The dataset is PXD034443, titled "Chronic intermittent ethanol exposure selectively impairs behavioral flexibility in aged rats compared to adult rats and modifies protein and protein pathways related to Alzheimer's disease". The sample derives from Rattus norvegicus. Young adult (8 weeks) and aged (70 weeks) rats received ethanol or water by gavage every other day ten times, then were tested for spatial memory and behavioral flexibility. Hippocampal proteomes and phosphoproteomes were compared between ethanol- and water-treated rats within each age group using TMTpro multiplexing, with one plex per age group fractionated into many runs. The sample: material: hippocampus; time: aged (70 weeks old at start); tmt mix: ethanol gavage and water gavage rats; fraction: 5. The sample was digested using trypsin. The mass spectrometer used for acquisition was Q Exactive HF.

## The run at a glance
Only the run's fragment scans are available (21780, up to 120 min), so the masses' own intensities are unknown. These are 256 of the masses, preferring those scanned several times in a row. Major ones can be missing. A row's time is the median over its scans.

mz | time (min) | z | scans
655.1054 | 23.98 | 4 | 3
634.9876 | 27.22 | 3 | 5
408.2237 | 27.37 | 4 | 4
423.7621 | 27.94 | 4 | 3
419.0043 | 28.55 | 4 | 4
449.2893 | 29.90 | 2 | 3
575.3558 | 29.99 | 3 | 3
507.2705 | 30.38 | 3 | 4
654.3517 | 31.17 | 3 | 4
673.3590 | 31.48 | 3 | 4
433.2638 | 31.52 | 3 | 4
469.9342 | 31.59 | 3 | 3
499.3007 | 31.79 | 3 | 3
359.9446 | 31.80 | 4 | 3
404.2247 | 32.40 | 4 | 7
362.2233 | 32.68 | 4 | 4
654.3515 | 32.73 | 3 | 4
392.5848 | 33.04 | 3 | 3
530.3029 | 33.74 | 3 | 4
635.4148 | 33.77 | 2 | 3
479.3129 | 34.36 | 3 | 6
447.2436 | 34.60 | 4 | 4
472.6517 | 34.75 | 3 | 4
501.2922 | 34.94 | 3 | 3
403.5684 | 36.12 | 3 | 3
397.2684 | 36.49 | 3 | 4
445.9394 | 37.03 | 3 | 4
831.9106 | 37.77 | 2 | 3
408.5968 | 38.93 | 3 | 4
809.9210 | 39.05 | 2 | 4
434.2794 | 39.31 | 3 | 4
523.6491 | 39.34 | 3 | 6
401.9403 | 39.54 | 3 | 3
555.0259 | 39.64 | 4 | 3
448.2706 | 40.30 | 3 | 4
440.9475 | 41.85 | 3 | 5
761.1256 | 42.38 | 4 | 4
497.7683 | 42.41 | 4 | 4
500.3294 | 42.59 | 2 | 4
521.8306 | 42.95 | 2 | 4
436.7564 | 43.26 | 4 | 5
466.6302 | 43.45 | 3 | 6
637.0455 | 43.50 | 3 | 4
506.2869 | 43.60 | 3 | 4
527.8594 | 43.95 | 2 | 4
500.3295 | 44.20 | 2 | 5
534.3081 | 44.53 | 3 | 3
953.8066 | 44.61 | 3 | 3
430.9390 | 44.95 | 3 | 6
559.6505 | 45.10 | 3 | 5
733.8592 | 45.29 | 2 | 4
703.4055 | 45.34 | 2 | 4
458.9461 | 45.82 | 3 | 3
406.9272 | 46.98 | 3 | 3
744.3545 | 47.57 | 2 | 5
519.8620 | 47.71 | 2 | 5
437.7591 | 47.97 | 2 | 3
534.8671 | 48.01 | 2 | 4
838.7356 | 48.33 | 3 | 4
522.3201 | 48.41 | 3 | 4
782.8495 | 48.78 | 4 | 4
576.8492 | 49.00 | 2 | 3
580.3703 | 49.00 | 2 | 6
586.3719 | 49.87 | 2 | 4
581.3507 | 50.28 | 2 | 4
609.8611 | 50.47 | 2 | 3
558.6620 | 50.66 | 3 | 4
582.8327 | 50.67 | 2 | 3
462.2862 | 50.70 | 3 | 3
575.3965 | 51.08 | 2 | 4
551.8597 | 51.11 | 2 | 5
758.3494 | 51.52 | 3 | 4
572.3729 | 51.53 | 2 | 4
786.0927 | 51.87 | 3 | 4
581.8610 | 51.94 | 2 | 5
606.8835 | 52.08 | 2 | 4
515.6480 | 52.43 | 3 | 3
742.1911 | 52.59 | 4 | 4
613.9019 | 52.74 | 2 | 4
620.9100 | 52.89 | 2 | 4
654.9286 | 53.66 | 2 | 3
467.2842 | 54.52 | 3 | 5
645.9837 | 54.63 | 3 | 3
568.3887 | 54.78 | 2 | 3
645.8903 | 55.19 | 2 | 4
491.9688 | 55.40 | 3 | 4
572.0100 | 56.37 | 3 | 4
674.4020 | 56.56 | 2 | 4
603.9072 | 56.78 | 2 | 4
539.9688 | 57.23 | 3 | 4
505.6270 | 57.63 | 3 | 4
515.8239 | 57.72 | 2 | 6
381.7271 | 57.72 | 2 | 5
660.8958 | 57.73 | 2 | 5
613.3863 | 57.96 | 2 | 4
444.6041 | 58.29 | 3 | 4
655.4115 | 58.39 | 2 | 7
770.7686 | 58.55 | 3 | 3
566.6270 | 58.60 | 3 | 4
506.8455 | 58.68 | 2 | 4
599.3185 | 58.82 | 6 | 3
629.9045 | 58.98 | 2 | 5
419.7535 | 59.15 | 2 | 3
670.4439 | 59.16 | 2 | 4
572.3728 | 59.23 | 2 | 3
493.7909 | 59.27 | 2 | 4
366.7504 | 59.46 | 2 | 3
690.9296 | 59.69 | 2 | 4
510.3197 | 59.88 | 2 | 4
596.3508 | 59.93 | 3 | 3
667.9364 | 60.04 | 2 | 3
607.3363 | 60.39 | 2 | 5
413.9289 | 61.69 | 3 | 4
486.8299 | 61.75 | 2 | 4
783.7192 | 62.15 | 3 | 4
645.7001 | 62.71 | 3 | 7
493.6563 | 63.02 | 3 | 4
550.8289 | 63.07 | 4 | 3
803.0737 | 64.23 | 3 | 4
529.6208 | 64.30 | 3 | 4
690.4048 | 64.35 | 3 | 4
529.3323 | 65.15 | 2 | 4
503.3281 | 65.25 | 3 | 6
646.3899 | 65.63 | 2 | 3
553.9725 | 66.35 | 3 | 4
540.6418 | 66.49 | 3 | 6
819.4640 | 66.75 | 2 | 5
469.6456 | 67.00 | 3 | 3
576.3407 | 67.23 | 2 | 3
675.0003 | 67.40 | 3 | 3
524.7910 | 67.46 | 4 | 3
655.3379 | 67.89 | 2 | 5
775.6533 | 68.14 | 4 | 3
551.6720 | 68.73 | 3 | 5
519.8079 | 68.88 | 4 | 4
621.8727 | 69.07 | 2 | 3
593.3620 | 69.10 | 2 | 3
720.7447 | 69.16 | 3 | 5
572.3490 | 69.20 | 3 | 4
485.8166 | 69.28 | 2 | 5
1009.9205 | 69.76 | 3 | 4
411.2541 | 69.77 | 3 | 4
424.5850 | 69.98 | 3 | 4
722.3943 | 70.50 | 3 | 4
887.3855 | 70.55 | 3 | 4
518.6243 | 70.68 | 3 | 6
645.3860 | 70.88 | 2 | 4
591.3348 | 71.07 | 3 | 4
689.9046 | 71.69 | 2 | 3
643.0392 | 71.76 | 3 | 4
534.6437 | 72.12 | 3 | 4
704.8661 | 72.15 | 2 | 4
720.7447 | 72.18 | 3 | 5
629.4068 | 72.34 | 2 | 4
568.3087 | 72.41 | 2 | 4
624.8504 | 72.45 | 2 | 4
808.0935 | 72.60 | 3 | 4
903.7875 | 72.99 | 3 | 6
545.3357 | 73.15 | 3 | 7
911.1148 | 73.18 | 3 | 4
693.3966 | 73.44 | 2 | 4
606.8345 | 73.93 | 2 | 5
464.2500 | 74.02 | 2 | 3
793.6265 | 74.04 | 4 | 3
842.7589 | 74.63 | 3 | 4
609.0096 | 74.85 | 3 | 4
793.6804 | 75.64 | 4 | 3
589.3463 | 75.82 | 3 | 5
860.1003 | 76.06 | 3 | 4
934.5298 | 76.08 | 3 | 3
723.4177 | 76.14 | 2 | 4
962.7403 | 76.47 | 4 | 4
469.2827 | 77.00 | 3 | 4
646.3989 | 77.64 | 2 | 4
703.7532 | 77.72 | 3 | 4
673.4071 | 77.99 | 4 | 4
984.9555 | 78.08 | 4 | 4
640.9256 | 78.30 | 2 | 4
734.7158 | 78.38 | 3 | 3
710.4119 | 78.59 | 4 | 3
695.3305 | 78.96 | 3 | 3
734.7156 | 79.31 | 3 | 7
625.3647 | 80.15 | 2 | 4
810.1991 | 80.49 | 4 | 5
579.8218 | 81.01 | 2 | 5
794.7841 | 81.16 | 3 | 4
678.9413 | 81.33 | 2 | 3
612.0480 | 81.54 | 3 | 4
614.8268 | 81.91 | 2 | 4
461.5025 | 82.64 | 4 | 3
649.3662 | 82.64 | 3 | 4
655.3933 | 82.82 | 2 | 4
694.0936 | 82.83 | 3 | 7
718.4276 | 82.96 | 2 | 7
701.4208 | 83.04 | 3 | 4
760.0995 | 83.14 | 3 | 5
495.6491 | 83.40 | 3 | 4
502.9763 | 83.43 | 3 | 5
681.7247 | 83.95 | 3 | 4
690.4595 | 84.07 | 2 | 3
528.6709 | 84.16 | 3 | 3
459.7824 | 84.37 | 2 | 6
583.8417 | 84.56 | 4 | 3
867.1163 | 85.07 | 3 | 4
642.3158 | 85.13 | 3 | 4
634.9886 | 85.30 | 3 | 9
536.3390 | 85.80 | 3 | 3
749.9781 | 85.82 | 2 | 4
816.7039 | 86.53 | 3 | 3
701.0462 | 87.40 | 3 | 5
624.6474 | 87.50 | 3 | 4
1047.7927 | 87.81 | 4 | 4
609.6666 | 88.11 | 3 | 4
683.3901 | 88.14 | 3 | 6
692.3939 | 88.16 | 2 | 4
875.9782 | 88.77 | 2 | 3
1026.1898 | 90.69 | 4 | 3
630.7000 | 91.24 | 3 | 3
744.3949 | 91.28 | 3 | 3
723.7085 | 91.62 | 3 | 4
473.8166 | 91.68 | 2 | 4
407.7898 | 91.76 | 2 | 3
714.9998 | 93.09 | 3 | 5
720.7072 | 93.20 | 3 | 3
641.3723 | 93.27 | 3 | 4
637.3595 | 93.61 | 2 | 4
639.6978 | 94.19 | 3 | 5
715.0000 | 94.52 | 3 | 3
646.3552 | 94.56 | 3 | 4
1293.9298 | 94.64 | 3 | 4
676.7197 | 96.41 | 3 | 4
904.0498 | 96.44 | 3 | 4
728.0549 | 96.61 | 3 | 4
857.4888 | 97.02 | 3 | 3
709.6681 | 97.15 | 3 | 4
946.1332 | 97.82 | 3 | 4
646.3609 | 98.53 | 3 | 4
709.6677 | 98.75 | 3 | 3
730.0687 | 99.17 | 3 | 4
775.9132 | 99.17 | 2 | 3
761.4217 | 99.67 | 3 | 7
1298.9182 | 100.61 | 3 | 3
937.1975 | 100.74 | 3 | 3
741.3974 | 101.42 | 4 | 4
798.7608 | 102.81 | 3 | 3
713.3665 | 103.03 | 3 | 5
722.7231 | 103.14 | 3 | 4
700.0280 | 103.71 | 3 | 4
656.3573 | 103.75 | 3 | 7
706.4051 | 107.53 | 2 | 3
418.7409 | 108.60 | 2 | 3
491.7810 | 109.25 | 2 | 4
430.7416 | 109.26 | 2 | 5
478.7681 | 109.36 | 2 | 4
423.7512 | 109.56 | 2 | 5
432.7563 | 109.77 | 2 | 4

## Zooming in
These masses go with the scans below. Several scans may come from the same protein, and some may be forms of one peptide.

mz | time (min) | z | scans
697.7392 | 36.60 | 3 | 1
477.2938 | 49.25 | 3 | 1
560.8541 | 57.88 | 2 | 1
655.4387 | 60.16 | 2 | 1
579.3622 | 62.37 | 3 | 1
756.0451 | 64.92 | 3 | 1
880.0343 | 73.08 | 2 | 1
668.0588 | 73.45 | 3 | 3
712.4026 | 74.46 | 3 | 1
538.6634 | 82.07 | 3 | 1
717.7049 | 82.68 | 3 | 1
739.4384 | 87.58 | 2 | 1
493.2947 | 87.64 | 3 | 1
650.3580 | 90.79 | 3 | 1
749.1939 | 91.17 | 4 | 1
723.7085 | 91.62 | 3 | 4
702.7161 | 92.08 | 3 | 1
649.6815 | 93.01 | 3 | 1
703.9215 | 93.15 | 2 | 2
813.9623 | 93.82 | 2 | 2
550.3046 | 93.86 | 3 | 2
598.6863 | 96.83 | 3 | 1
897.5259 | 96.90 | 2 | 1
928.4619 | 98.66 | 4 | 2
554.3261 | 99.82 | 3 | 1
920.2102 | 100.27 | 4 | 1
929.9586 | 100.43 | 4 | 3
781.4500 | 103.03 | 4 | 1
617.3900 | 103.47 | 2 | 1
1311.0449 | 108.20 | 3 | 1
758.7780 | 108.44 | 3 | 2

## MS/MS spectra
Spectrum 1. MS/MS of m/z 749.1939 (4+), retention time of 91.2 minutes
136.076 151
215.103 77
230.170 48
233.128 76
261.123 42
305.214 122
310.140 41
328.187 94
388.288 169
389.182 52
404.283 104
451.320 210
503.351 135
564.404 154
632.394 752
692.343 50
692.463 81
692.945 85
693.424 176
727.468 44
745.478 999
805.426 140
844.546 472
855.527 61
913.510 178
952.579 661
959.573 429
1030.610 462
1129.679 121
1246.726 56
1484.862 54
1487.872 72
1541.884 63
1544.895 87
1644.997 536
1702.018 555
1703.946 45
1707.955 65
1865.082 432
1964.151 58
Rank 1: [TMTpro]-VVELVDAVYGPYK[TMTpro]PYQLK[TMTpro]
Conf.: 0.99
Source protein: Conserved oligomeric Golgi complex subunit 7 (Cog7, Q3T1G7)
Fragment assignments: imm(Y) = 136.076, internal VD = 215.103, internal PY-CO = 233.128, internal PY = 261.123, whole tag = 305.214, internal LVD = 328.187, internal PYQ = 389.182, b1 = 404.283, y1 = 451.320, b2 = 503.351, y2 = 564.404, b3 = 632.394, y3 = 692.463, y6++ = 692.945, internal PYK[TMTpro] = 693.424, b4-H2O = 727.468, b4 = 745.478, b5 = 844.546, y4 = 855.527, y5 = 952.579, b6 = 959.573, b7 = 1030.610, b8 = 1129.679, y8 = 1644.997, y9 = 1702.018, y10 = 1865.082, y11 = 1964.151

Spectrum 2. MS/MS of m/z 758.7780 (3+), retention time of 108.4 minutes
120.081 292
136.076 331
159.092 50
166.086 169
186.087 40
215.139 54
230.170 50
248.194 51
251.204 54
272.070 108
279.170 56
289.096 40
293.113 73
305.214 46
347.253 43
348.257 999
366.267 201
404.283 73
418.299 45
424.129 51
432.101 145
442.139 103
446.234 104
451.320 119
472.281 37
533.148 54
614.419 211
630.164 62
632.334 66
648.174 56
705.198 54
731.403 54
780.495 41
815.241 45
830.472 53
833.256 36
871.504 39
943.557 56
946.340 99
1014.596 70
Rank 1: [TMTpro]-VPIPC[Carbamidomethyl]YLIALVVGALESR
Conf.: 0.90
Source protein: Leukotriene A-4 hydrolase (Lta4h, P30349)
Fragment assignments: imm(Y) = 136.076, whole tag = 305.214, b1 = 404.283, y9++ = 472.281, b3 = 614.419, y6 = 632.334, y7 = 731.403, y8 = 830.472, b5 = 871.504, y9 = 943.557, y10 = 1014.596

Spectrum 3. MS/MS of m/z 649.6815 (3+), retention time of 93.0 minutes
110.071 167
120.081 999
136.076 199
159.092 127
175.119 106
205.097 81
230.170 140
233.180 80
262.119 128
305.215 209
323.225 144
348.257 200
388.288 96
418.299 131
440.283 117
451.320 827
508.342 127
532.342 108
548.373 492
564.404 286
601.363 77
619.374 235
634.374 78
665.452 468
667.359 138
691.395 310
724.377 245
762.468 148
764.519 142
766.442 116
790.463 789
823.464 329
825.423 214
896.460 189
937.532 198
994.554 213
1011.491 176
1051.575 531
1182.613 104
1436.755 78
Rank 1: [TMTpro]-LNSFGLDATGPFFTR
Conf.: 0.99
Source protein: E3 ubiquitin-protein ligase TTC3 (Ttc3, D3ZSP7)
Fragment assignments: imm(F) = 120.081, y1 = 175.119, whole tag = 305.215, b1 = 418.299, b2 = 532.342, b3-H2O = 601.363, b3 = 619.374, y5 = 667.359, y6 = 724.377, b4 = 766.442, b5 = 823.464, y7 = 825.423, y8 = 896.460, y9 = 1011.491, b7 = 1051.575

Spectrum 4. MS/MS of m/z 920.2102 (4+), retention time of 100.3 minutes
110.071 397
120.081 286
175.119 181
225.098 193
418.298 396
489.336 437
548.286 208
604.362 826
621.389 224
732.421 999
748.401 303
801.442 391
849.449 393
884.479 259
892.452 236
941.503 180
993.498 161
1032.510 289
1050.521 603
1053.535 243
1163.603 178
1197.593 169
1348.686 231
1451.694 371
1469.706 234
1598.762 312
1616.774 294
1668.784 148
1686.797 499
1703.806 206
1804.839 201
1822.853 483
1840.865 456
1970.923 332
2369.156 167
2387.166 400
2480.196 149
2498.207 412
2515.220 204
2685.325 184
Rank 1: none found

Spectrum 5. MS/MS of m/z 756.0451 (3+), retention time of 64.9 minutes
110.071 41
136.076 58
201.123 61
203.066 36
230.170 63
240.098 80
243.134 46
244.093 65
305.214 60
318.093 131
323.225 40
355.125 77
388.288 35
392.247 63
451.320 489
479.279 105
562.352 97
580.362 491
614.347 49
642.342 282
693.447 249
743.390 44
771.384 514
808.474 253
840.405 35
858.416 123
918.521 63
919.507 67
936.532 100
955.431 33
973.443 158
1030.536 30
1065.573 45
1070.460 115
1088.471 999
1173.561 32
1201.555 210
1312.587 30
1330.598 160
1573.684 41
Rank 1: [TMTpro]-SSYESDDLEQDLEK[TMTpro]
Conf.: 0.99
Source protein: Angiotensin-converting enzyme (Ace, P47820)
Fragment assignments: imm(Y) = 136.076, internal SD = 203.066, internal LE = 243.134, internal QD = 244.093, whole tag = 305.214, internal SDD = 318.093, b1 = 392.247, y1 = 451.320, b2 = 479.279, y2-H2O = 562.352, y2 = 580.362, a3 = 614.347, b3 = 642.342, y3 = 693.447, a4 = 743.390, b4 = 771.384, y4 = 808.474, b5-H2O = 840.405, b5 = 858.416, y5-H2O = 918.521, y5-NH3 = 919.507, y5 = 936.532, b6-H2O = 955.431, b6 = 973.443, y6 = 1065.573, b7-H2O = 1070.460, b7 = 1088.471, a8 = 1173.561, b8 = 1201.555, b9-H2O = 1312.587, b9 = 1330.598, b11 = 1573.684

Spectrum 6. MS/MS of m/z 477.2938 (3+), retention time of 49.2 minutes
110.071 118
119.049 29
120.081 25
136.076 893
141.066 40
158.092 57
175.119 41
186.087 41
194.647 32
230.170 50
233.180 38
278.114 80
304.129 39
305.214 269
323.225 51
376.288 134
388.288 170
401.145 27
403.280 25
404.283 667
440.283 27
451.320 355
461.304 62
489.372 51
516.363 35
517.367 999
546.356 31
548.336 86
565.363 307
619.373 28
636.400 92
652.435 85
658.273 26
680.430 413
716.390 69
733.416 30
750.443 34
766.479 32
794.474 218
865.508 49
Rank 1: [TMTpro]-VLYNANK[TMTpro]
Conf.: 0.99
Source protein: Protein PALS1 (Pals1, B4F7E7)
Fragment assignments: imm(Y) = 136.076, internal NA-CO = 158.092, internal NA = 186.087, internal YN = 278.114, whole tag = 305.214, a1 = 376.288, b1 = 404.283, y1 = 451.320, a2 = 489.372, b2 = 517.367, y2-NH3 = 548.336, y2 = 565.363, y3-NH3 = 619.373, y3 = 636.400, a3 = 652.435, b3 = 680.430, y4-NH3 = 733.416, y4 = 750.443, a4 = 766.479, b4 = 794.474, b5 = 865.508

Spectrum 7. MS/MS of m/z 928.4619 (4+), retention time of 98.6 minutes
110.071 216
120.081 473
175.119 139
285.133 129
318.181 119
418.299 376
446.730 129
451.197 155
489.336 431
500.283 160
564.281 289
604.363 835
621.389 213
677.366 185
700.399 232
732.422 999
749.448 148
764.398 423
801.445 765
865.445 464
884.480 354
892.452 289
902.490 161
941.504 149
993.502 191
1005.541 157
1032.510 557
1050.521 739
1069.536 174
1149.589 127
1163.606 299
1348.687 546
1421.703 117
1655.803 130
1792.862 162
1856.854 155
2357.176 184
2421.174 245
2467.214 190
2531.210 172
Rank 1: [TMTpro]-LADQC[Carbamidomethyl]TGLQGFLVFHSFGGGTGSGFTSLLM[Oxidation]ER
Conf.: 0.99
Source protein: Tubulin alpha-1A chain (Tuba1a, P68370) (or a close relative)
Fragment assignments: imm(H) = 110.071, imm(F) = 120.081, y1 = 175.119, internal FH = 285.133, internal GFL = 318.181, b1 = 418.299, y3 = 451.197, b2 = 489.336, y4-CH4SO = 500.283, y4 = 564.281, b3 = 604.363, y5 = 677.366, y6-CH4SO = 700.399, b4 = 732.422, y6 = 764.398, y7-CH4SO = 801.445, y7 = 865.445, b5 = 892.452, b6 = 993.502, y9-CH4SO = 1005.541, b7-H2O = 1032.510, b7 = 1050.521, y9 = 1069.536, y11-CH4SO = 1149.589, b8 = 1163.606, b10 = 1348.687, y15-CH4SO = 1421.703, y17-CH4SO = 1655.803, y18-CH4SO = 1792.862, y18 = 1856.854, y24-NH3 = 2531.210

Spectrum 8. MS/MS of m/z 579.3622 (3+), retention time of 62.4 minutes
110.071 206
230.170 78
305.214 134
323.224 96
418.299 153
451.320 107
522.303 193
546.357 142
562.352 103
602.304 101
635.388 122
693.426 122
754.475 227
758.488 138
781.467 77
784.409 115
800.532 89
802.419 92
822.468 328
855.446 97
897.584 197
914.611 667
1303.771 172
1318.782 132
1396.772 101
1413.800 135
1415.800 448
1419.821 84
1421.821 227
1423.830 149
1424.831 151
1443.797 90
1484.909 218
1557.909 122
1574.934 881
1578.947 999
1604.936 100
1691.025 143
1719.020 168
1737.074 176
Rank 1: [TMTpro]-LQFEPPLRK[TMTpro]
Conf.: 0.99
Source protein: Mitogen-activated protein kinase kinase kinase kinase (Map4k5, A0A8I6AJ75)
Fragment assignments: whole tag = 305.214, b1 = 418.299, y1 = 451.320, b2 = 546.357, b3 = 693.426, y4-NH3 = 800.532, b4 = 822.468, y5-NH3 = 897.584, y5 = 914.611, y8 = 1318.782

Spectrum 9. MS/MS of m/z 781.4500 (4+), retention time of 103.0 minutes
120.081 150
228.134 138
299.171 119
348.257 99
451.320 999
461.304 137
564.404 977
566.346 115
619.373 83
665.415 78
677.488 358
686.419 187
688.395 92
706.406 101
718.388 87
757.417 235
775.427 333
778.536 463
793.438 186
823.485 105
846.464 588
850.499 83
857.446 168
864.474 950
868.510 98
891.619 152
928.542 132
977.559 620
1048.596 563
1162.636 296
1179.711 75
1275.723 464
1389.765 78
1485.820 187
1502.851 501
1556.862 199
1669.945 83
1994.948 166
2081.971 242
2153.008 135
Rank 1: [TMTpro]-VNTSSALANINLALEQGC[Carbamidomethyl]ALTLLK[TMTpro]
Conf.: 0.99
Source protein: IQ motif containing GTPase activating protein 1 (Iqgap1, A0A8I6AJK7)
Fragment assignments: internal NI = 228.134, internal LAN = 299.171, y1 = 451.320, y2 = 564.404, b3 = 619.373, y3 = 677.488, b4-H2O = 688.395, b4 = 706.406, b5-H2O = 775.427, y4 = 778.536, b5 = 793.438, b6-H2O = 846.464, b6 = 864.474, y5 = 891.619, b7 = 977.559, b8 = 1048.596, b9 = 1162.636, y8 = 1179.711, b10 = 1275.723, b11 = 1389.765, b12-NH3 = 1485.820, b12 = 1502.851, b13-NH3 = 1556.862, b14-NH3 = 1669.945

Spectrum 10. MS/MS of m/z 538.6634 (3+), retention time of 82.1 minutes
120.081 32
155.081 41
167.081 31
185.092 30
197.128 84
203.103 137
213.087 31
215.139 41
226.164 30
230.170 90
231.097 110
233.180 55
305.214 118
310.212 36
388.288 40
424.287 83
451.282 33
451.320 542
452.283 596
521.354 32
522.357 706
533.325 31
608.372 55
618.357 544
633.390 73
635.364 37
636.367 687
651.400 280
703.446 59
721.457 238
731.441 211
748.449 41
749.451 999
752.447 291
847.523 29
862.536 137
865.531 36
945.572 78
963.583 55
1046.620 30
Rank 1: [TMTpro]-FPSLLTEAK[TMTpro]
Conf.: 0.99
Source protein: DCN1-like protein 3 (Dcun1d3, Q4V8B2)
Fragment assignments: imm(F) = 120.081, internal PS-H2O = 167.081, internal PS = 185.092, internal LT-H2O = 197.128, internal TE-CO = 203.103, internal TE-H2O = 213.087, internal LT = 215.139, y1++ = 226.164, internal TE = 231.097, whole tag = 305.214, a1 = 424.287, y1 = 451.320, b1 = 452.283, y2 = 522.357, y7++ = 533.325, a3 = 608.372, b3-H2O = 618.357, y3-H2O = 633.390, b3 = 636.367, y3 = 651.400, a4 = 721.457, b4-H2O = 731.441, b4 = 749.451, y4 = 752.447, y5-H2O = 847.523, b5 = 862.536, y5 = 865.531, b6-H2O = 945.572, b6 = 963.583

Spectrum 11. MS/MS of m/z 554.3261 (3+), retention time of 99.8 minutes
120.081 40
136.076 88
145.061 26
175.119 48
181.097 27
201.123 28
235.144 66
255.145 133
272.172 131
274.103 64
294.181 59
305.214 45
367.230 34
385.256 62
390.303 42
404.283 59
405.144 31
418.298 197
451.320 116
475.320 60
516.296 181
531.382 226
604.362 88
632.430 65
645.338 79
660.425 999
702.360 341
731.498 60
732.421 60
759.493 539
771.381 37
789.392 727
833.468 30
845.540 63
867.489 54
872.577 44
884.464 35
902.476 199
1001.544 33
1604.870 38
Rank 1: [TMTpro]-LLEVLSGEMLPR
Conf.: 0.99
Source protein: Spectrin beta chain (LOC314251, A6HCB4)
Fragment assignments: internal SG = 145.061, y1 = 175.119, internal LS = 201.123, y2-NH3 = 255.145, y2 = 272.172, internal SGE = 274.103, whole tag = 305.214, y3 = 385.256, a1 = 390.303, internal SGEM = 405.144, b1 = 418.298, y4 = 516.296, b2 = 531.382, a3 = 632.430, y5 = 645.338, b3 = 660.425, y6 = 702.360, a4 = 731.498, b4 = 759.493, y7-H2O = 771.381, y7 = 789.392, b5 = 872.577, y8-H2O = 884.464, y8 = 902.476, y9 = 1001.544

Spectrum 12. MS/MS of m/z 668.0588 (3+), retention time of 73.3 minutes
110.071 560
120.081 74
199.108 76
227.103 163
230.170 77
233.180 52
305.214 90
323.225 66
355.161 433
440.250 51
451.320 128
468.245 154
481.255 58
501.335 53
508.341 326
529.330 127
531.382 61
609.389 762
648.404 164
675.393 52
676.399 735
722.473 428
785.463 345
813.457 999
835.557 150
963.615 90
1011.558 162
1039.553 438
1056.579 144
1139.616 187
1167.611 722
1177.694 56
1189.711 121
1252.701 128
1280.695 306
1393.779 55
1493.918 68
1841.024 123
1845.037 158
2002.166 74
Rank 1: [TMTpro]-Q[Ammonia-loss]LFHPEQLITGK[TMTpro]
Conf.: 0.70
Source protein: Tubulin alpha-1A chain (Tuba1a, P68370) (or a close relative), if the peptide is right
Fragment assignments: imm(H) = 110.071, imm(F) = 120.081, internal PE-CO = 199.108, internal PE = 227.103, whole tag = 305.214, internal PEQ = 355.161, y1 = 451.320, internal PEQL = 468.245, a2 = 501.335, y2 = 508.341, b2 = 529.330, y3 = 609.389, a3 = 648.404, b3 = 676.399, y4 = 722.473, a4 = 785.463, b4 = 813.457, y5 = 835.557, y6 = 963.615, a6 = 1011.558, b6 = 1039.553, a7 = 1139.616, b7 = 1167.611, y8 = 1189.711, a8 = 1252.701, b8 = 1280.695, b9 = 1393.779, precursor = 2002.166

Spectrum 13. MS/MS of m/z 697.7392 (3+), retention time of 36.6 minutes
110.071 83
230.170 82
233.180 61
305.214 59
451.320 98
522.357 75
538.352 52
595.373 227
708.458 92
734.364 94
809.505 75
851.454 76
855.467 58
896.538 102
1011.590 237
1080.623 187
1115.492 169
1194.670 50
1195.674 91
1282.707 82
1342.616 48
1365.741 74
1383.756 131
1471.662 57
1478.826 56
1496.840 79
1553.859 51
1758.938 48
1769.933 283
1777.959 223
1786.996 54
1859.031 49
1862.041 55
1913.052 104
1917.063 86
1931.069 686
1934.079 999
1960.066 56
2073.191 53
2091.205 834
Rank 1: [TMTpro]-C[Carbamidomethyl]K[TMTpro]NPSSTLGSK[TMTpro]
Conf.: 0.99
Source protein: DCN1-like protein 3 (Dcun1d3, Q4V8B2)
Fragment assignments: whole tag = 305.214, y1 = 451.320, y2 = 538.352, y3 = 595.373, y4 = 708.458, y5 = 809.505, y6 = 896.538, b3 = 1011.590, y8 = 1080.623, y9 = 1194.670, b5 = 1195.674, b6 = 1282.707, b7-H2O = 1365.741, b7 = 1383.756, b8-H2O = 1478.826, b8 = 1496.840, b9 = 1553.859, precursor = 2091.205

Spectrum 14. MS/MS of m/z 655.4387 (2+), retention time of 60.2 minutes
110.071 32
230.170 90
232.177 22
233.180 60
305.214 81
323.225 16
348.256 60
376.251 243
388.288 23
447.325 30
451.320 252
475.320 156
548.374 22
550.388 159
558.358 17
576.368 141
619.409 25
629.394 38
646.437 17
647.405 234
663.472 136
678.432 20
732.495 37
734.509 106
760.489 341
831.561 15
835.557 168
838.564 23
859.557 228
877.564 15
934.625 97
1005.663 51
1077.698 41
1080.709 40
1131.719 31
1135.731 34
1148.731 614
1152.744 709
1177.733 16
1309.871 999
Rank 1: [TMTpro]-AVTALVK[TMTpro]
Conf.: 0.99
Source protein: Importin 9 (Ipo9, D4A857)
Fragment assignments: whole tag = 305.214, a1 = 348.256, b1 = 376.251, a2 = 447.325, y1 = 451.320, b2 = 475.320, a3 = 548.374, y2 = 550.388, b3-H2O = 558.358, b3 = 576.368, a4 = 619.409, b4-H2O = 629.394, precursor-H2O++ = 646.437, b4 = 647.405, y3 = 663.472, a5 = 732.495, y4 = 734.509, b5 = 760.489, a6 = 831.561, y5 = 835.557, b6 = 859.557, y6 = 934.625, precursor = 1309.871

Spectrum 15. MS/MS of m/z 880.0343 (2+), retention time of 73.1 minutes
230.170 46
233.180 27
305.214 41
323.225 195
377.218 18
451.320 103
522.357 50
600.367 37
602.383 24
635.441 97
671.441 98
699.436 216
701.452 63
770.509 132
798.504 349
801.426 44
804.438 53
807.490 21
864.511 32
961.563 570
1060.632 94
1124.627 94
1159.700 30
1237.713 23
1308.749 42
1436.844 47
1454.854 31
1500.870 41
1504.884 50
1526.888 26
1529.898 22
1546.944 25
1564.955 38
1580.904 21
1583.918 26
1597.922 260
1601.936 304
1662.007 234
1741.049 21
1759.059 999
Rank 1: [TMTpro]-PPTVVPGGDLAK[TMTpro]
Conf.: 0.99
Source protein: Tubulin alpha-1A chain (Tuba1a, P68370) (or a close relative)
Fragment assignments: whole tag = 305.214, y1 = 451.320, y2 = 522.357, b3 = 600.367, y3 = 635.441, a4 = 671.441, b4 = 699.436, a5 = 770.509, b5 = 798.504, y5 = 807.490, y6 = 864.511, y7 = 961.563, y8 = 1060.632, b9 = 1124.627, y9 = 1159.700, b10 = 1237.713, b11 = 1308.749, precursor = 1759.059

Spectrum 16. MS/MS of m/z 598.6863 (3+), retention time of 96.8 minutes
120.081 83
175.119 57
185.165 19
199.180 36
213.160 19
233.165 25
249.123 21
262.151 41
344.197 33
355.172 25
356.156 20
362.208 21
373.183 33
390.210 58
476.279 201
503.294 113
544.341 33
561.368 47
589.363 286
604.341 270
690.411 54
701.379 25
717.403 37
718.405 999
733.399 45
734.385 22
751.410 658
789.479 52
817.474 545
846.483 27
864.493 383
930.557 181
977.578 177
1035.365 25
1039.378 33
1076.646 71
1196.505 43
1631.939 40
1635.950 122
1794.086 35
Rank 1: [TMTpro]-GNLEVLLFTIQSR
Conf.: 0.99
Source protein: Spectrin beta chain (LOC314251, A6HCB4)
Fragment assignments: imm(F) = 120.081, y1 = 175.119, internal VL-CO = 185.165, internal VL = 213.160, internal FT = 249.123, y2 = 262.151, internal LFT-H2O = 344.197, internal LFT = 362.208, y3-NH3 = 373.183, y3 = 390.210, b2 = 476.279, y4 = 503.294, a3 = 561.368, b3 = 589.363, y5 = 604.341, a4 = 690.411, b4-NH3 = 701.379, b4 = 718.405, y6-H2O = 733.399, y6-NH3 = 734.385, y6 = 751.410, a5 = 789.479, b5 = 817.474, y7-H2O = 846.483, y7 = 864.493, b6 = 930.557, y8 = 977.578, y9 = 1076.646

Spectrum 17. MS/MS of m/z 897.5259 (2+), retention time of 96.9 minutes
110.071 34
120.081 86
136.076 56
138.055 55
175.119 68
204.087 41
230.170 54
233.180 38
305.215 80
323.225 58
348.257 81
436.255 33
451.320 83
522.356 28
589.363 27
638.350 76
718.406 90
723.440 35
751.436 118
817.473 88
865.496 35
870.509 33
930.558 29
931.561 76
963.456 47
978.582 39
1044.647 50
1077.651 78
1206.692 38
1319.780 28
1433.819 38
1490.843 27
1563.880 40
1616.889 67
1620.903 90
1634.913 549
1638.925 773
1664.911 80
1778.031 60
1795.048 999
The same neutral mass as scan 16, at another charge and at about the same time. Shared peaks include scan 16's b3, b4, b5, b6 and y1.
Rank 1: [TMTpro]-GNLEVLLFTIQSR
Conf.: 0.90
Source protein: Spectrin beta chain (LOC314251, A6HCB4)
Fragment assignments: imm(F) = 120.081, y1 = 175.119, whole tag = 305.215, b3 = 589.363, b4 = 718.406, b5 = 817.473, b6 = 930.558

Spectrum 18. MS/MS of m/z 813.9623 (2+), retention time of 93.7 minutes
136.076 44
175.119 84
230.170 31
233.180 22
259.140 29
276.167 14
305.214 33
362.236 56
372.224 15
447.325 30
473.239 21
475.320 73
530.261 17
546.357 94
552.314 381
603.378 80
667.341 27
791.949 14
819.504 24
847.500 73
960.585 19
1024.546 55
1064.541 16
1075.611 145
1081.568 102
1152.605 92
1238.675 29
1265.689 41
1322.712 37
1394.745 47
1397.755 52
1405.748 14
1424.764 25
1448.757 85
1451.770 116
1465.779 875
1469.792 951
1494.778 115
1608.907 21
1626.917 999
Rank 1: [TMTpro]-GLAGPFLDYLTR
Conf.: 0.99
Source protein: RAS protein activator like 1 (Rasal1, D3ZHY9)
Fragment assignments: imm(Y) = 136.076, y1 = 175.119, y2-NH3 = 259.140, y2 = 276.167, whole tag = 305.214, b1 = 362.236, y3-NH3 = 372.224, a2 = 447.325, internal PFLD = 473.239, b2 = 475.320, b3 = 546.357, y4 = 552.314, b4 = 603.378, y5 = 667.341, a6 = 819.504, b6 = 847.500, b7 = 960.585, y8 = 1024.546, y9-NH3 = 1064.541, b8 = 1075.611, y9 = 1081.568, y10 = 1152.605, b9 = 1238.675, y11 = 1265.689, precursor = 1626.917

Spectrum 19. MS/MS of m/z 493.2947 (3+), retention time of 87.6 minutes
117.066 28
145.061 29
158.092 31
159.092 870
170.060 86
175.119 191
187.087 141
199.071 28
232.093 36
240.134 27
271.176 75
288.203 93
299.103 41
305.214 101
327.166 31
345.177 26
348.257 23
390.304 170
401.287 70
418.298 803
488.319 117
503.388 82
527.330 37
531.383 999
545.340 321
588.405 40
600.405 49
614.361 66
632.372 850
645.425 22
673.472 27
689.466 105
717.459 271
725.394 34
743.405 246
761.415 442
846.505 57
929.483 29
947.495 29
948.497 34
Rank 1: [TMTpro]-LLWESGSLLR
Conf.: 0.99
Source protein: Complement C3 (C3, P01026)
Fragment assignments: internal SG-CO = 117.066, internal SG = 145.061, y1-NH3 = 158.092, imm(W) = 159.092, y1 = 175.119, internal SGS = 232.093, y2-NH3 = 271.176, y2 = 288.203, whole tag = 305.214, internal SGSL = 345.177, a1 = 390.304, y3 = 401.287, b1 = 418.298, y4 = 488.319, a2 = 503.388, y5-H2O = 527.330, b2 = 531.383, y5 = 545.340, y6-H2O = 614.361, y6 = 632.372, a3 = 689.466, b3 = 717.459, y7-H2O = 743.405, y7 = 761.415, b4 = 846.505, y8-H2O = 929.483, y8 = 947.495, y8 iso1 = 948.497

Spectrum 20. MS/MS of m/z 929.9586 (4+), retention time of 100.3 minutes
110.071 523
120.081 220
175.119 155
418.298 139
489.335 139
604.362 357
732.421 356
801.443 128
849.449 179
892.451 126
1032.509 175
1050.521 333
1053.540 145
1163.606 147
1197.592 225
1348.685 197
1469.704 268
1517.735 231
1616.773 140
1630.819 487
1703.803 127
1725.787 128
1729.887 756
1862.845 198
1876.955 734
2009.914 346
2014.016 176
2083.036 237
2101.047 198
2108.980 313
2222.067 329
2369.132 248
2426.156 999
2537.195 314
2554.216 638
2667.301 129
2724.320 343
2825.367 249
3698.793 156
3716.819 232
Rank 1: none found

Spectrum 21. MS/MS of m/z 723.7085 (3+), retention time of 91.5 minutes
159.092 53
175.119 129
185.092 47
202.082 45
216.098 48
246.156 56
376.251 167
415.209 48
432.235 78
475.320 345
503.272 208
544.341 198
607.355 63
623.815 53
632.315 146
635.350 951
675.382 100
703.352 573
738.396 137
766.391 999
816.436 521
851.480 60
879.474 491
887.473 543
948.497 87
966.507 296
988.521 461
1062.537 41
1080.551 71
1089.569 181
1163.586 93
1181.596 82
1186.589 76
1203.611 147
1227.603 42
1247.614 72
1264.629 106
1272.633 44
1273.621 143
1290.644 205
Rank 1: [TMTpro]-AVC[Carbamidomethyl]MLSNTTAIAEAWAR
Conf.: 0.99
Source protein: Tubulin alpha-1A chain (Tuba1a, P68370) (or a close relative)
Fragment assignments: imm(W) = 159.092, y1 = 175.119, internal SN = 202.082, internal NT = 216.098, y2 = 246.156, b1 = 376.251, y3-NH3 = 415.209, y3 = 432.235, b2 = 475.320, y4 = 503.272, a3 = 607.355, y5 = 632.315, b3 = 635.350, y6 = 703.352, a4 = 738.396, b4 = 766.391, y7 = 816.436, a5 = 851.480, b5 = 879.474, y8 = 887.473, b6-H2O = 948.497, b6 = 966.507, y9 = 988.521, b7-H2O = 1062.537, b7 = 1080.551, y10 = 1089.569, b8-H2O = 1163.586, b8 = 1181.596, y11-NH3 = 1186.589, y11 = 1203.611, b9-H2O = 1264.629, y12-H2O = 1272.633, y12-NH3 = 1273.621, y12 = 1290.644

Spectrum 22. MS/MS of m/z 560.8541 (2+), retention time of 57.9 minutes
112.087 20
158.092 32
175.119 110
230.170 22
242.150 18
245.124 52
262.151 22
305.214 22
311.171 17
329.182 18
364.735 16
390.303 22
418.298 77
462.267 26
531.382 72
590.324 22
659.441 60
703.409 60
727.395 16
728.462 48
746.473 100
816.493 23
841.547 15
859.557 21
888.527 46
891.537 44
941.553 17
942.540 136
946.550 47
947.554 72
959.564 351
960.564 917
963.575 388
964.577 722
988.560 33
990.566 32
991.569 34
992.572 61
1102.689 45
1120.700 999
Rank 1: [TMTpro]-LLQSISR
Conf.: 0.65
Close rivals: [TMTpro]-LLQSLSR (0.30)
Source protein: RAS protein activator like 1 (Rasal1, D3ZHY9)
Fragment assignments (best match): imm(R-NH3) = 112.087, y1-NH3 = 158.092, y1 = 175.119, y2-NH3 = 245.124, y2 = 262.151, whole tag = 305.214, a1 = 390.303, b1 = 418.298, y4 = 462.267, b2 = 531.382, y5 = 590.324, b3 = 659.441, y6 = 703.409, b4-H2O = 728.462, b4 = 746.473, b5-H2O = 841.547, b5 = 859.557, precursor = 1120.700

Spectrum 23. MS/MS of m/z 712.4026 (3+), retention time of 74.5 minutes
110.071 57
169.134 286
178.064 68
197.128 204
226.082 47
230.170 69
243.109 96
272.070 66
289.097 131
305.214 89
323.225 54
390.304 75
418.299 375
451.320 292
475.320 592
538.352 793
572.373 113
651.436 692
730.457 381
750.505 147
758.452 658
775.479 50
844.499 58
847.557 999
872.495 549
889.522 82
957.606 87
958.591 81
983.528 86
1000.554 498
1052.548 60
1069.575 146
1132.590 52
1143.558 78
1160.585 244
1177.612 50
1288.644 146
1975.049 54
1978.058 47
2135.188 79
Rank 1: [TMTpro]-LGPWNQC[Carbamidomethyl]QPVISK[TMTpro]
Conf.: 0.99
Source protein: Thrombospondin type-1 domain-containing protein 7A (Thsd7a, F1MA97)
Fragment assignments: internal PV-CO = 169.134, internal PV = 197.128, internal NQ = 243.109, internal QC[Carbamidomethyl] = 289.097, whole tag = 305.214, a1 = 390.304, b1 = 418.299, y1 = 451.320, b2 = 475.320, y2 = 538.352, b3 = 572.373, y3 = 651.436, a4 = 730.457, y4 = 750.505, b4 = 758.452, a5 = 844.499, y5 = 847.557, b5 = 872.495, y6-H2O = 957.606, y6-NH3 = 958.591, b6-NH3 = 983.528, b6 = 1000.554, a7 = 1132.590, b7-NH3 = 1143.558, b7 = 1160.585, b8 = 1288.644, precursor = 2135.188

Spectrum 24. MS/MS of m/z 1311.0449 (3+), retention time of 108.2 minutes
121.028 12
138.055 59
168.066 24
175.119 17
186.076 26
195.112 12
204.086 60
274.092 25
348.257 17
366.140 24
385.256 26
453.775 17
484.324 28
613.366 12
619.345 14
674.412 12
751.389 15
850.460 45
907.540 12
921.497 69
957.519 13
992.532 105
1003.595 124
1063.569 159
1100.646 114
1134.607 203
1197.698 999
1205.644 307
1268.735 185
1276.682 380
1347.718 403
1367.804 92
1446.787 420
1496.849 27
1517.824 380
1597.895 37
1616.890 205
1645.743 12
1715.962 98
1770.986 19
Rank 1: [TMTpro]-GSSGASVAAAAAAAVAVVESMVTATEVAPPPPPVEVPIR
Conf.: 0.99
Source protein: Chromodomain-helicase-DNA-binding protein 4 (Chd4, E9PU01)
Fragment assignments: y1 = 175.119, internal PP = 195.112, y3 = 385.256, y8++ = 453.775, y4 = 484.324, y5 = 613.366, internal PPPVEV = 619.345, b6 = 751.389, b7 = 850.460, b8 = 921.497, b9 = 992.532, y9 = 1003.595, b10 = 1063.569, y10 = 1100.646, b11 = 1134.607, y11 = 1197.698, b12 = 1205.644, y12 = 1268.735, b13 = 1276.682, b14 = 1347.718, y13 = 1367.804, b15 = 1446.787, y14 = 1496.849, b16 = 1517.824, y15 = 1597.895, b17 = 1616.890, b18 = 1715.962

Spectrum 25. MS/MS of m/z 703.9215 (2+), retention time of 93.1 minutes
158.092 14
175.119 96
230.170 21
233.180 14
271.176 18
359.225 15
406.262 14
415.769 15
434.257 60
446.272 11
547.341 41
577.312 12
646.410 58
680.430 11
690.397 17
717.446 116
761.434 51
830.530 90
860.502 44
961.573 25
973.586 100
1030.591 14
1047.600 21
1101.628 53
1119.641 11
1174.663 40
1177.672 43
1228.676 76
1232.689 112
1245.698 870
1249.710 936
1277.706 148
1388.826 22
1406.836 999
Rank 1: [TMTpro]-ELVALMSAIR
Conf.: 0.99
Source protein: Leukotriene A-4 hydrolase (Lta4h, P30349)
Fragment assignments: y1-NH3 = 158.092, y1 = 175.119, y2-NH3 = 271.176, a1 = 406.262, b1 = 434.257, y4 = 446.272, b2 = 547.341, y5 = 577.312, b3 = 646.410, y6 = 690.397, b4 = 717.446, y7 = 761.434, b5 = 830.530, y8 = 860.502, b6 = 961.573, y9 = 973.586, b7-H2O = 1030.591, b8-H2O = 1101.628, b8 = 1119.641, precursor = 1406.836

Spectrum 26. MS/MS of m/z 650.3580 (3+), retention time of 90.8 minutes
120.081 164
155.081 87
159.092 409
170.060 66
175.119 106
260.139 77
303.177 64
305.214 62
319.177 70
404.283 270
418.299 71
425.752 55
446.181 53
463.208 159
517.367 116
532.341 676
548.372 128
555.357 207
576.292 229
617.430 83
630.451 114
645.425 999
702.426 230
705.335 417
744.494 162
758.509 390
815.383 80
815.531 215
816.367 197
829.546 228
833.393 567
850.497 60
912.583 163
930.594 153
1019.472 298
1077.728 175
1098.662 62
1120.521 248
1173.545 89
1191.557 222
Rank 1: [TMTpro]-VQLLATWQELC[Carbamidomethyl]QR
Conf.: 0.99
Source protein: Conserved oligomeric Golgi complex subunit 7 (Cog7, Q3T1G7)
Fragment assignments: imm(W) = 159.092, y1 = 175.119, y2 = 303.177, whole tag = 305.214, b1 = 404.283, y3-NH3 = 446.181, y3 = 463.208, b2 = 532.341, y4 = 576.292, a3 = 617.430, b3 = 645.425, y5 = 705.335, b4 = 758.509, y6-H2O = 815.383, y6-NH3 = 816.367, b5 = 829.546, y6 = 833.393, b6-H2O = 912.583, b6 = 930.594, y7 = 1019.472, b7-H2O = 1098.662, y8 = 1120.521, y9-H2O = 1173.545, y9 = 1191.557
Looks chimeric with: [TMTpro]-VILNAVSGFLSNPK[TMTpro]PK[TMTpro] (4+), giving b2 = 517.367, y2 = 548.372, b3 = 630.451, b4 = 744.494, b5 = 815.531, y4 = 1077.728

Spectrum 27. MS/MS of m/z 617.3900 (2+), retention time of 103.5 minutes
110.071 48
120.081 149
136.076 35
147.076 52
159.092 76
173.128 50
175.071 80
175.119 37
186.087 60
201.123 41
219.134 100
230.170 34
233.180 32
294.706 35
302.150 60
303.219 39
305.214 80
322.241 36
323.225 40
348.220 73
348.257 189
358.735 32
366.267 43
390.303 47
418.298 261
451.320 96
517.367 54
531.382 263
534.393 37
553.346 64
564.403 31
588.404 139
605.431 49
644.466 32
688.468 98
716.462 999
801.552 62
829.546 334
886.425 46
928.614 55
Rank 1: [TMTpro]-LIGQIVSSI
Conf.: 0.99
Source protein: Tubulin alpha-1A chain (Tuba1a, P68370) (or a close relative)
Fragment assignments: internal SS-CO = 147.076, internal SS = 175.071, internal GQ = 186.087, y2-H2O = 201.123, y2 = 219.134, whole tag = 305.214, a1 = 390.303, b1 = 418.298, b2 = 531.382, b3 = 588.404, a4 = 688.468, b4 = 716.462, a5 = 801.552, b5 = 829.546, b6 = 928.614

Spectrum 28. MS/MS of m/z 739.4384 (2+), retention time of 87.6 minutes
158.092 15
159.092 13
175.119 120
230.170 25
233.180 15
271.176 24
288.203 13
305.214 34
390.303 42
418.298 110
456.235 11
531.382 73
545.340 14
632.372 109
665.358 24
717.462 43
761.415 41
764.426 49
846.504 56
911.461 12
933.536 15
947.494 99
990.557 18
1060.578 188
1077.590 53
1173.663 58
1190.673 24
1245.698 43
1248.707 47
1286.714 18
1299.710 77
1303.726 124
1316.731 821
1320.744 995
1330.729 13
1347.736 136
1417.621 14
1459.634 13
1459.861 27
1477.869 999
The same neutral mass as scan 19, in a different charge state and at about the same time. Shared peaks include that scan's b3, b4, y1, y2, y5, y6, y7 and y8.
Rank 1: [TMTpro]-LLWESGSLLR
Conf.: 0.99
Source protein: Complement C3 (C3, P01026)
Fragment assignments: y1-NH3 = 158.092, imm(W) = 159.092, y1 = 175.119, y2-NH3 = 271.176, y2 = 288.203, whole tag = 305.214, a1 = 390.303, b1 = 418.298, b2 = 531.382, y5 = 545.340, y6 = 632.372, b3 = 717.462, y7 = 761.415, b4 = 846.504, b5 = 933.536, y8 = 947.494, b6 = 990.557, y9 = 1060.578, b7 = 1077.590, b8 = 1190.673, precursor = 1477.869

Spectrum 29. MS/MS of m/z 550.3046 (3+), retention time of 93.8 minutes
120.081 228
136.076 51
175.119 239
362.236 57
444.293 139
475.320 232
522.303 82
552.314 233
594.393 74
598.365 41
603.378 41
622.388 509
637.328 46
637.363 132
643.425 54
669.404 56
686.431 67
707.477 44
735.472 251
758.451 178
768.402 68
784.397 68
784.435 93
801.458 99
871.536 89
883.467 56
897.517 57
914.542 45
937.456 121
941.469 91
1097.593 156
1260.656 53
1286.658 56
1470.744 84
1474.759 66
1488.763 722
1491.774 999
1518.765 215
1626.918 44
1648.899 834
Compared with scan 18, the neutral mass is about 21.98 Da heavier. The peaks in common include that scan's b1, b2, b4, y1 and y4. Moved by the same mass: that scan's b8 to 1097.593, b9 to 1260.656.
Rank 1: [TMTpro]-GLAGPFLDYLTR + a sodium ion in place of a proton (+21.982 Da) (site open)
Conf.: 0.90
Source protein: RAS protein activator like 1 (Rasal1, D3ZHY9)
Fragment assignments: imm(F) = 120.081, imm(Y) = 136.076, y1 = 175.119, b1 = 362.236, b2 = 475.320, y4 = 552.314, b4 = 603.378, y6-H2O = 784.397, b8 = 1097.593, b9 = 1260.656, precursor = 1648.899

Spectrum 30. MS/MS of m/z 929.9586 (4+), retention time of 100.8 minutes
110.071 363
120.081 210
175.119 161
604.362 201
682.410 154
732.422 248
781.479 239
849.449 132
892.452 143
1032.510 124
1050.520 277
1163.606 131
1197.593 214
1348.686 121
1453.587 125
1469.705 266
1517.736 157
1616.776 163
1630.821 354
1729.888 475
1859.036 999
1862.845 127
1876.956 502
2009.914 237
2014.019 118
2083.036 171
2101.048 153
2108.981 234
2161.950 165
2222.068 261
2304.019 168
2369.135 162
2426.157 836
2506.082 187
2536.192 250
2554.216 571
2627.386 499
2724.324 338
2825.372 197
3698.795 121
Rank 1: none found

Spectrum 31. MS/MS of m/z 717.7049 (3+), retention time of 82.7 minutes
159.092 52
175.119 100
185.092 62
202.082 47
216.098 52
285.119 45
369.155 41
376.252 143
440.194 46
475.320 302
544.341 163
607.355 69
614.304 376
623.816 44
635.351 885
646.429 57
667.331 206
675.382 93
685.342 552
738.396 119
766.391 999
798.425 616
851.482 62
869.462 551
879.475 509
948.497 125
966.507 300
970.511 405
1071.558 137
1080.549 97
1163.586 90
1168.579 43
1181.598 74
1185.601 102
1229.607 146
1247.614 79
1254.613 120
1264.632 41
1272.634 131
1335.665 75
Compared with scan 21, the neutral mass is about 18.01 Da lighter. The peaks in common include scan 21's b2, b3, b4, b5, b6, b7, b8 and y1. Shifted by that mass: that scan's y5 to 614.304, y6 to 685.342, y7 to 798.425, y8 to 869.462, y9 to 970.511.
Rank 1: [TMTpro]-AVC[Carbamidomethyl]MLSNTTAIAE[Dehydrated]AWAR
Conf.: 0.85
Source protein: Tubulin alpha-1A chain (Tuba1a, P68370) (or a close relative)
Fragment assignments: imm(W) = 159.092, y1 = 175.119, internal SN = 202.082, internal NT = 216.098, internal E[Dehydrated]AW = 369.155, b1 = 376.252, internal AE[Dehydrated]AW = 440.194, b2 = 475.320, a3 = 607.355, y5 = 614.304, b3 = 635.351, y6-H2O = 667.331, y6 = 685.342, a4 = 738.396, b4 = 766.391, y7 = 798.425, a5 = 851.482, y8 = 869.462, b5 = 879.475, b6-H2O = 948.497, b6 = 966.507, y9 = 970.511, y10 = 1071.558, b7 = 1080.549, b8-H2O = 1163.586, y11-NH3 = 1168.579, b8 = 1181.598, y11 = 1185.601, y12-H2O = 1254.613, b9-H2O = 1264.632, y12 = 1272.634, b10-H2O = 1335.665

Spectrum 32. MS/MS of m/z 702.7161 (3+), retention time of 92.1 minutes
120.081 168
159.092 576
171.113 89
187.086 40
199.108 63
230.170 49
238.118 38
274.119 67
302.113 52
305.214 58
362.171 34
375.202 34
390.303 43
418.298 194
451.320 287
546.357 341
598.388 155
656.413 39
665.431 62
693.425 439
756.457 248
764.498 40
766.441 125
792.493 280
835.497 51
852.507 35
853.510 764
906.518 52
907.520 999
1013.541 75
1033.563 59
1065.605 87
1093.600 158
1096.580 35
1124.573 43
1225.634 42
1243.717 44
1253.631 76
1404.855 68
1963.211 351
Rank 1: [TMTpro]-IQFVDWC[Carbamidomethyl]PTGFK[TMTpro]
Conf.: 0.99
Source protein: Tubulin alpha-1A chain (Tuba1a, P68370) (or a close relative)
Fragment assignments: imm(F) = 120.081, imm(W) = 159.092, internal PT-CO = 171.113, internal PT = 199.108, internal DW-CO = 274.119, internal DW = 302.113, whole tag = 305.214, internal FVD = 362.171, internal QFV = 375.202, a1 = 390.303, b1 = 418.298, y1 = 451.320, b2 = 546.357, y2 = 598.388, a3 = 665.431, b3 = 693.425, y4 = 756.457, a4 = 764.498, b4 = 792.493, y5-H2O = 835.497, y5 = 853.510, b5 = 907.520, y6 = 1013.541, a6 = 1065.605, b6 = 1093.600, a7 = 1225.634, b7 = 1253.631

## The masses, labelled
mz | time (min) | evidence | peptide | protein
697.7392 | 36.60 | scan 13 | [TMTpro]-C[Carbamidomethyl]K[TMTpro]NPSSTLGSK[TMTpro] | Dcun1d3
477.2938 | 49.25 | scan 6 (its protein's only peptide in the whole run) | [TMTpro]-VLYNANK[TMTpro] | Pals1 (rests on one peptide)
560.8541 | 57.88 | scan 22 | [TMTpro]-LLQSISR (I or L uncertain) | Rasal1
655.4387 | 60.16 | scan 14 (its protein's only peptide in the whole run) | [TMTpro]-AVTALVK[TMTpro] | Ipo9 (rests on one peptide)
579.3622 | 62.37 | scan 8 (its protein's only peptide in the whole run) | [TMTpro]-LQFEPPLRK[TMTpro] | Map4k5 (rests on one peptide)
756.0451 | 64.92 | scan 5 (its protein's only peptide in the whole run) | [TMTpro]-SSYESDDLEQDLEK[TMTpro] | Ace (rests on one peptide)
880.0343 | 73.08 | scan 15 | [TMTpro]-PPTVVPGGDLAK[TMTpro] | Tuba1a (or a close relative)
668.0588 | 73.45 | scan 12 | [TMTpro]-Q[Ammonia-loss]LFHPEQLITGK[TMTpro] (uncertain) | Tuba1a (or a close relative), if the peptide is right
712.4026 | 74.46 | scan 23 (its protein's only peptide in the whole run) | [TMTpro]-LGPWNQC[Carbamidomethyl]QPVISK[TMTpro] | Thsd7a (rests on one peptide)
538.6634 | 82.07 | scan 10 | [TMTpro]-FPSLLTEAK[TMTpro] | Dcun1d3
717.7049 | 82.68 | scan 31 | [TMTpro]-AVC[Carbamidomethyl]MLSNTTAIAE[Dehydrated]AWAR | Tuba1a (or a close relative)
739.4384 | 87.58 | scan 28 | [TMTpro]-LLWESGSLLR | C3
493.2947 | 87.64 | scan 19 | [TMTpro]-LLWESGSLLR | C3
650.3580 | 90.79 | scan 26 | [TMTpro]-VQLLATWQELC[Carbamidomethyl]QR | Cog7
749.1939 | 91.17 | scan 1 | [TMTpro]-VVELVDAVYGPYK[TMTpro]PYQLK[TMTpro] | Cog7
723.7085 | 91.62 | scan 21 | [TMTpro]-AVC[Carbamidomethyl]MLSNTTAIAEAWAR | Tuba1a (or a close relative)
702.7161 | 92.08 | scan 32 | [TMTpro]-IQFVDWC[Carbamidomethyl]PTGFK[TMTpro] | Tuba1a (or a close relative)
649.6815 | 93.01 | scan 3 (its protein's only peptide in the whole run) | [TMTpro]-LNSFGLDATGPFFTR | Ttc3 (rests on one peptide)
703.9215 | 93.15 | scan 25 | [TMTpro]-ELVALMSAIR | Lta4h
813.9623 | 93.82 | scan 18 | [TMTpro]-GLAGPFLDYLTR | Rasal1
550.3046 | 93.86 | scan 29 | [TMTpro]-GLAGPFLDYLTR + a sodium ion in place of a proton (+21.982 Da) (site open) | Rasal1
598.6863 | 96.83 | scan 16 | [TMTpro]-GNLEVLLFTIQSR | Spectrin beta chain (A6HCB4)
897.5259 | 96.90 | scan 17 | [TMTpro]-GNLEVLLFTIQSR | Spectrin beta chain (A6HCB4)
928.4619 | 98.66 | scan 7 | [TMTpro]-LADQC[Carbamidomethyl]TGLQGFLVFHSFGGGTGSGFTSLLM[Oxidation]ER | Tuba1a (or a close relative)
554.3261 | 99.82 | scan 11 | [TMTpro]-LLEVLSGEMLPR | Spectrin beta chain (A6HCB4)
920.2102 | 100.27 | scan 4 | unassigned | -
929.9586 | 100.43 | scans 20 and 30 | unassigned | -
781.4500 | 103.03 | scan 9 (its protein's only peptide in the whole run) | [TMTpro]-VNTSSALANINLALEQGC[Carbamidomethyl]ALTLLK[TMTpro] | Iqgap1 (rests on one peptide)
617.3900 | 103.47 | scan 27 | [TMTpro]-LIGQIVSSI | Tuba1a (or a close relative)
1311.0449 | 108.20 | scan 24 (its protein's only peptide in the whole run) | [TMTpro]-GSSGASVAAAAAAAVAVVESMVTATEVAPPPPPVEVPIR | Chd4 (rests on one peptide)
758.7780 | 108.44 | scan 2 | [TMTpro]-VPIPC[Carbamidomethyl]YLIALVVGALESR | Lta4h

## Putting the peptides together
- Scans 1 and 26: 2 peptides of Conserved oligomeric Golgi complex subunit 7 (Cog7, Q3T1G7). These scans cover residues 230-242 and 344-361 of its 770 residues.
- Scans 2 and 25: 2 peptides of Leukotriene A-4 hydrolase (Lta4h, P30349). These scans cover residues 166-175 and 196-213 of its 611 residues.
- Scans 7, 15, 21, 27, 31 and 32: 5 peptides of Tubulin alpha-1A chain (Tuba1a, P68370). These scans cover residues 125-156, 230-238, 341-352, 359-370 and 374-390 of its 451 residues. Each could also come from a close relative. Scan 12 may belong here too.
- Scans 10 and 13: 2 peptides of DCN1-like protein 3 (Dcun1d3, Q4V8B2). These scans cover residues 8-18 and 166-174 of its 304 residues.
- Scans 11, 16 and 17: 2 peptides of Spectrin beta chain (LOC314251, A6HCB4). These scans cover residues 91-102 and 360-372 of its 2347 residues.
- Scans 18, 22 and 29: 2 peptides of RAS protein activator like 1 (Rasal1, D3ZHY9). These scans cover residues 316-327 and 530-536 of its 801 residues.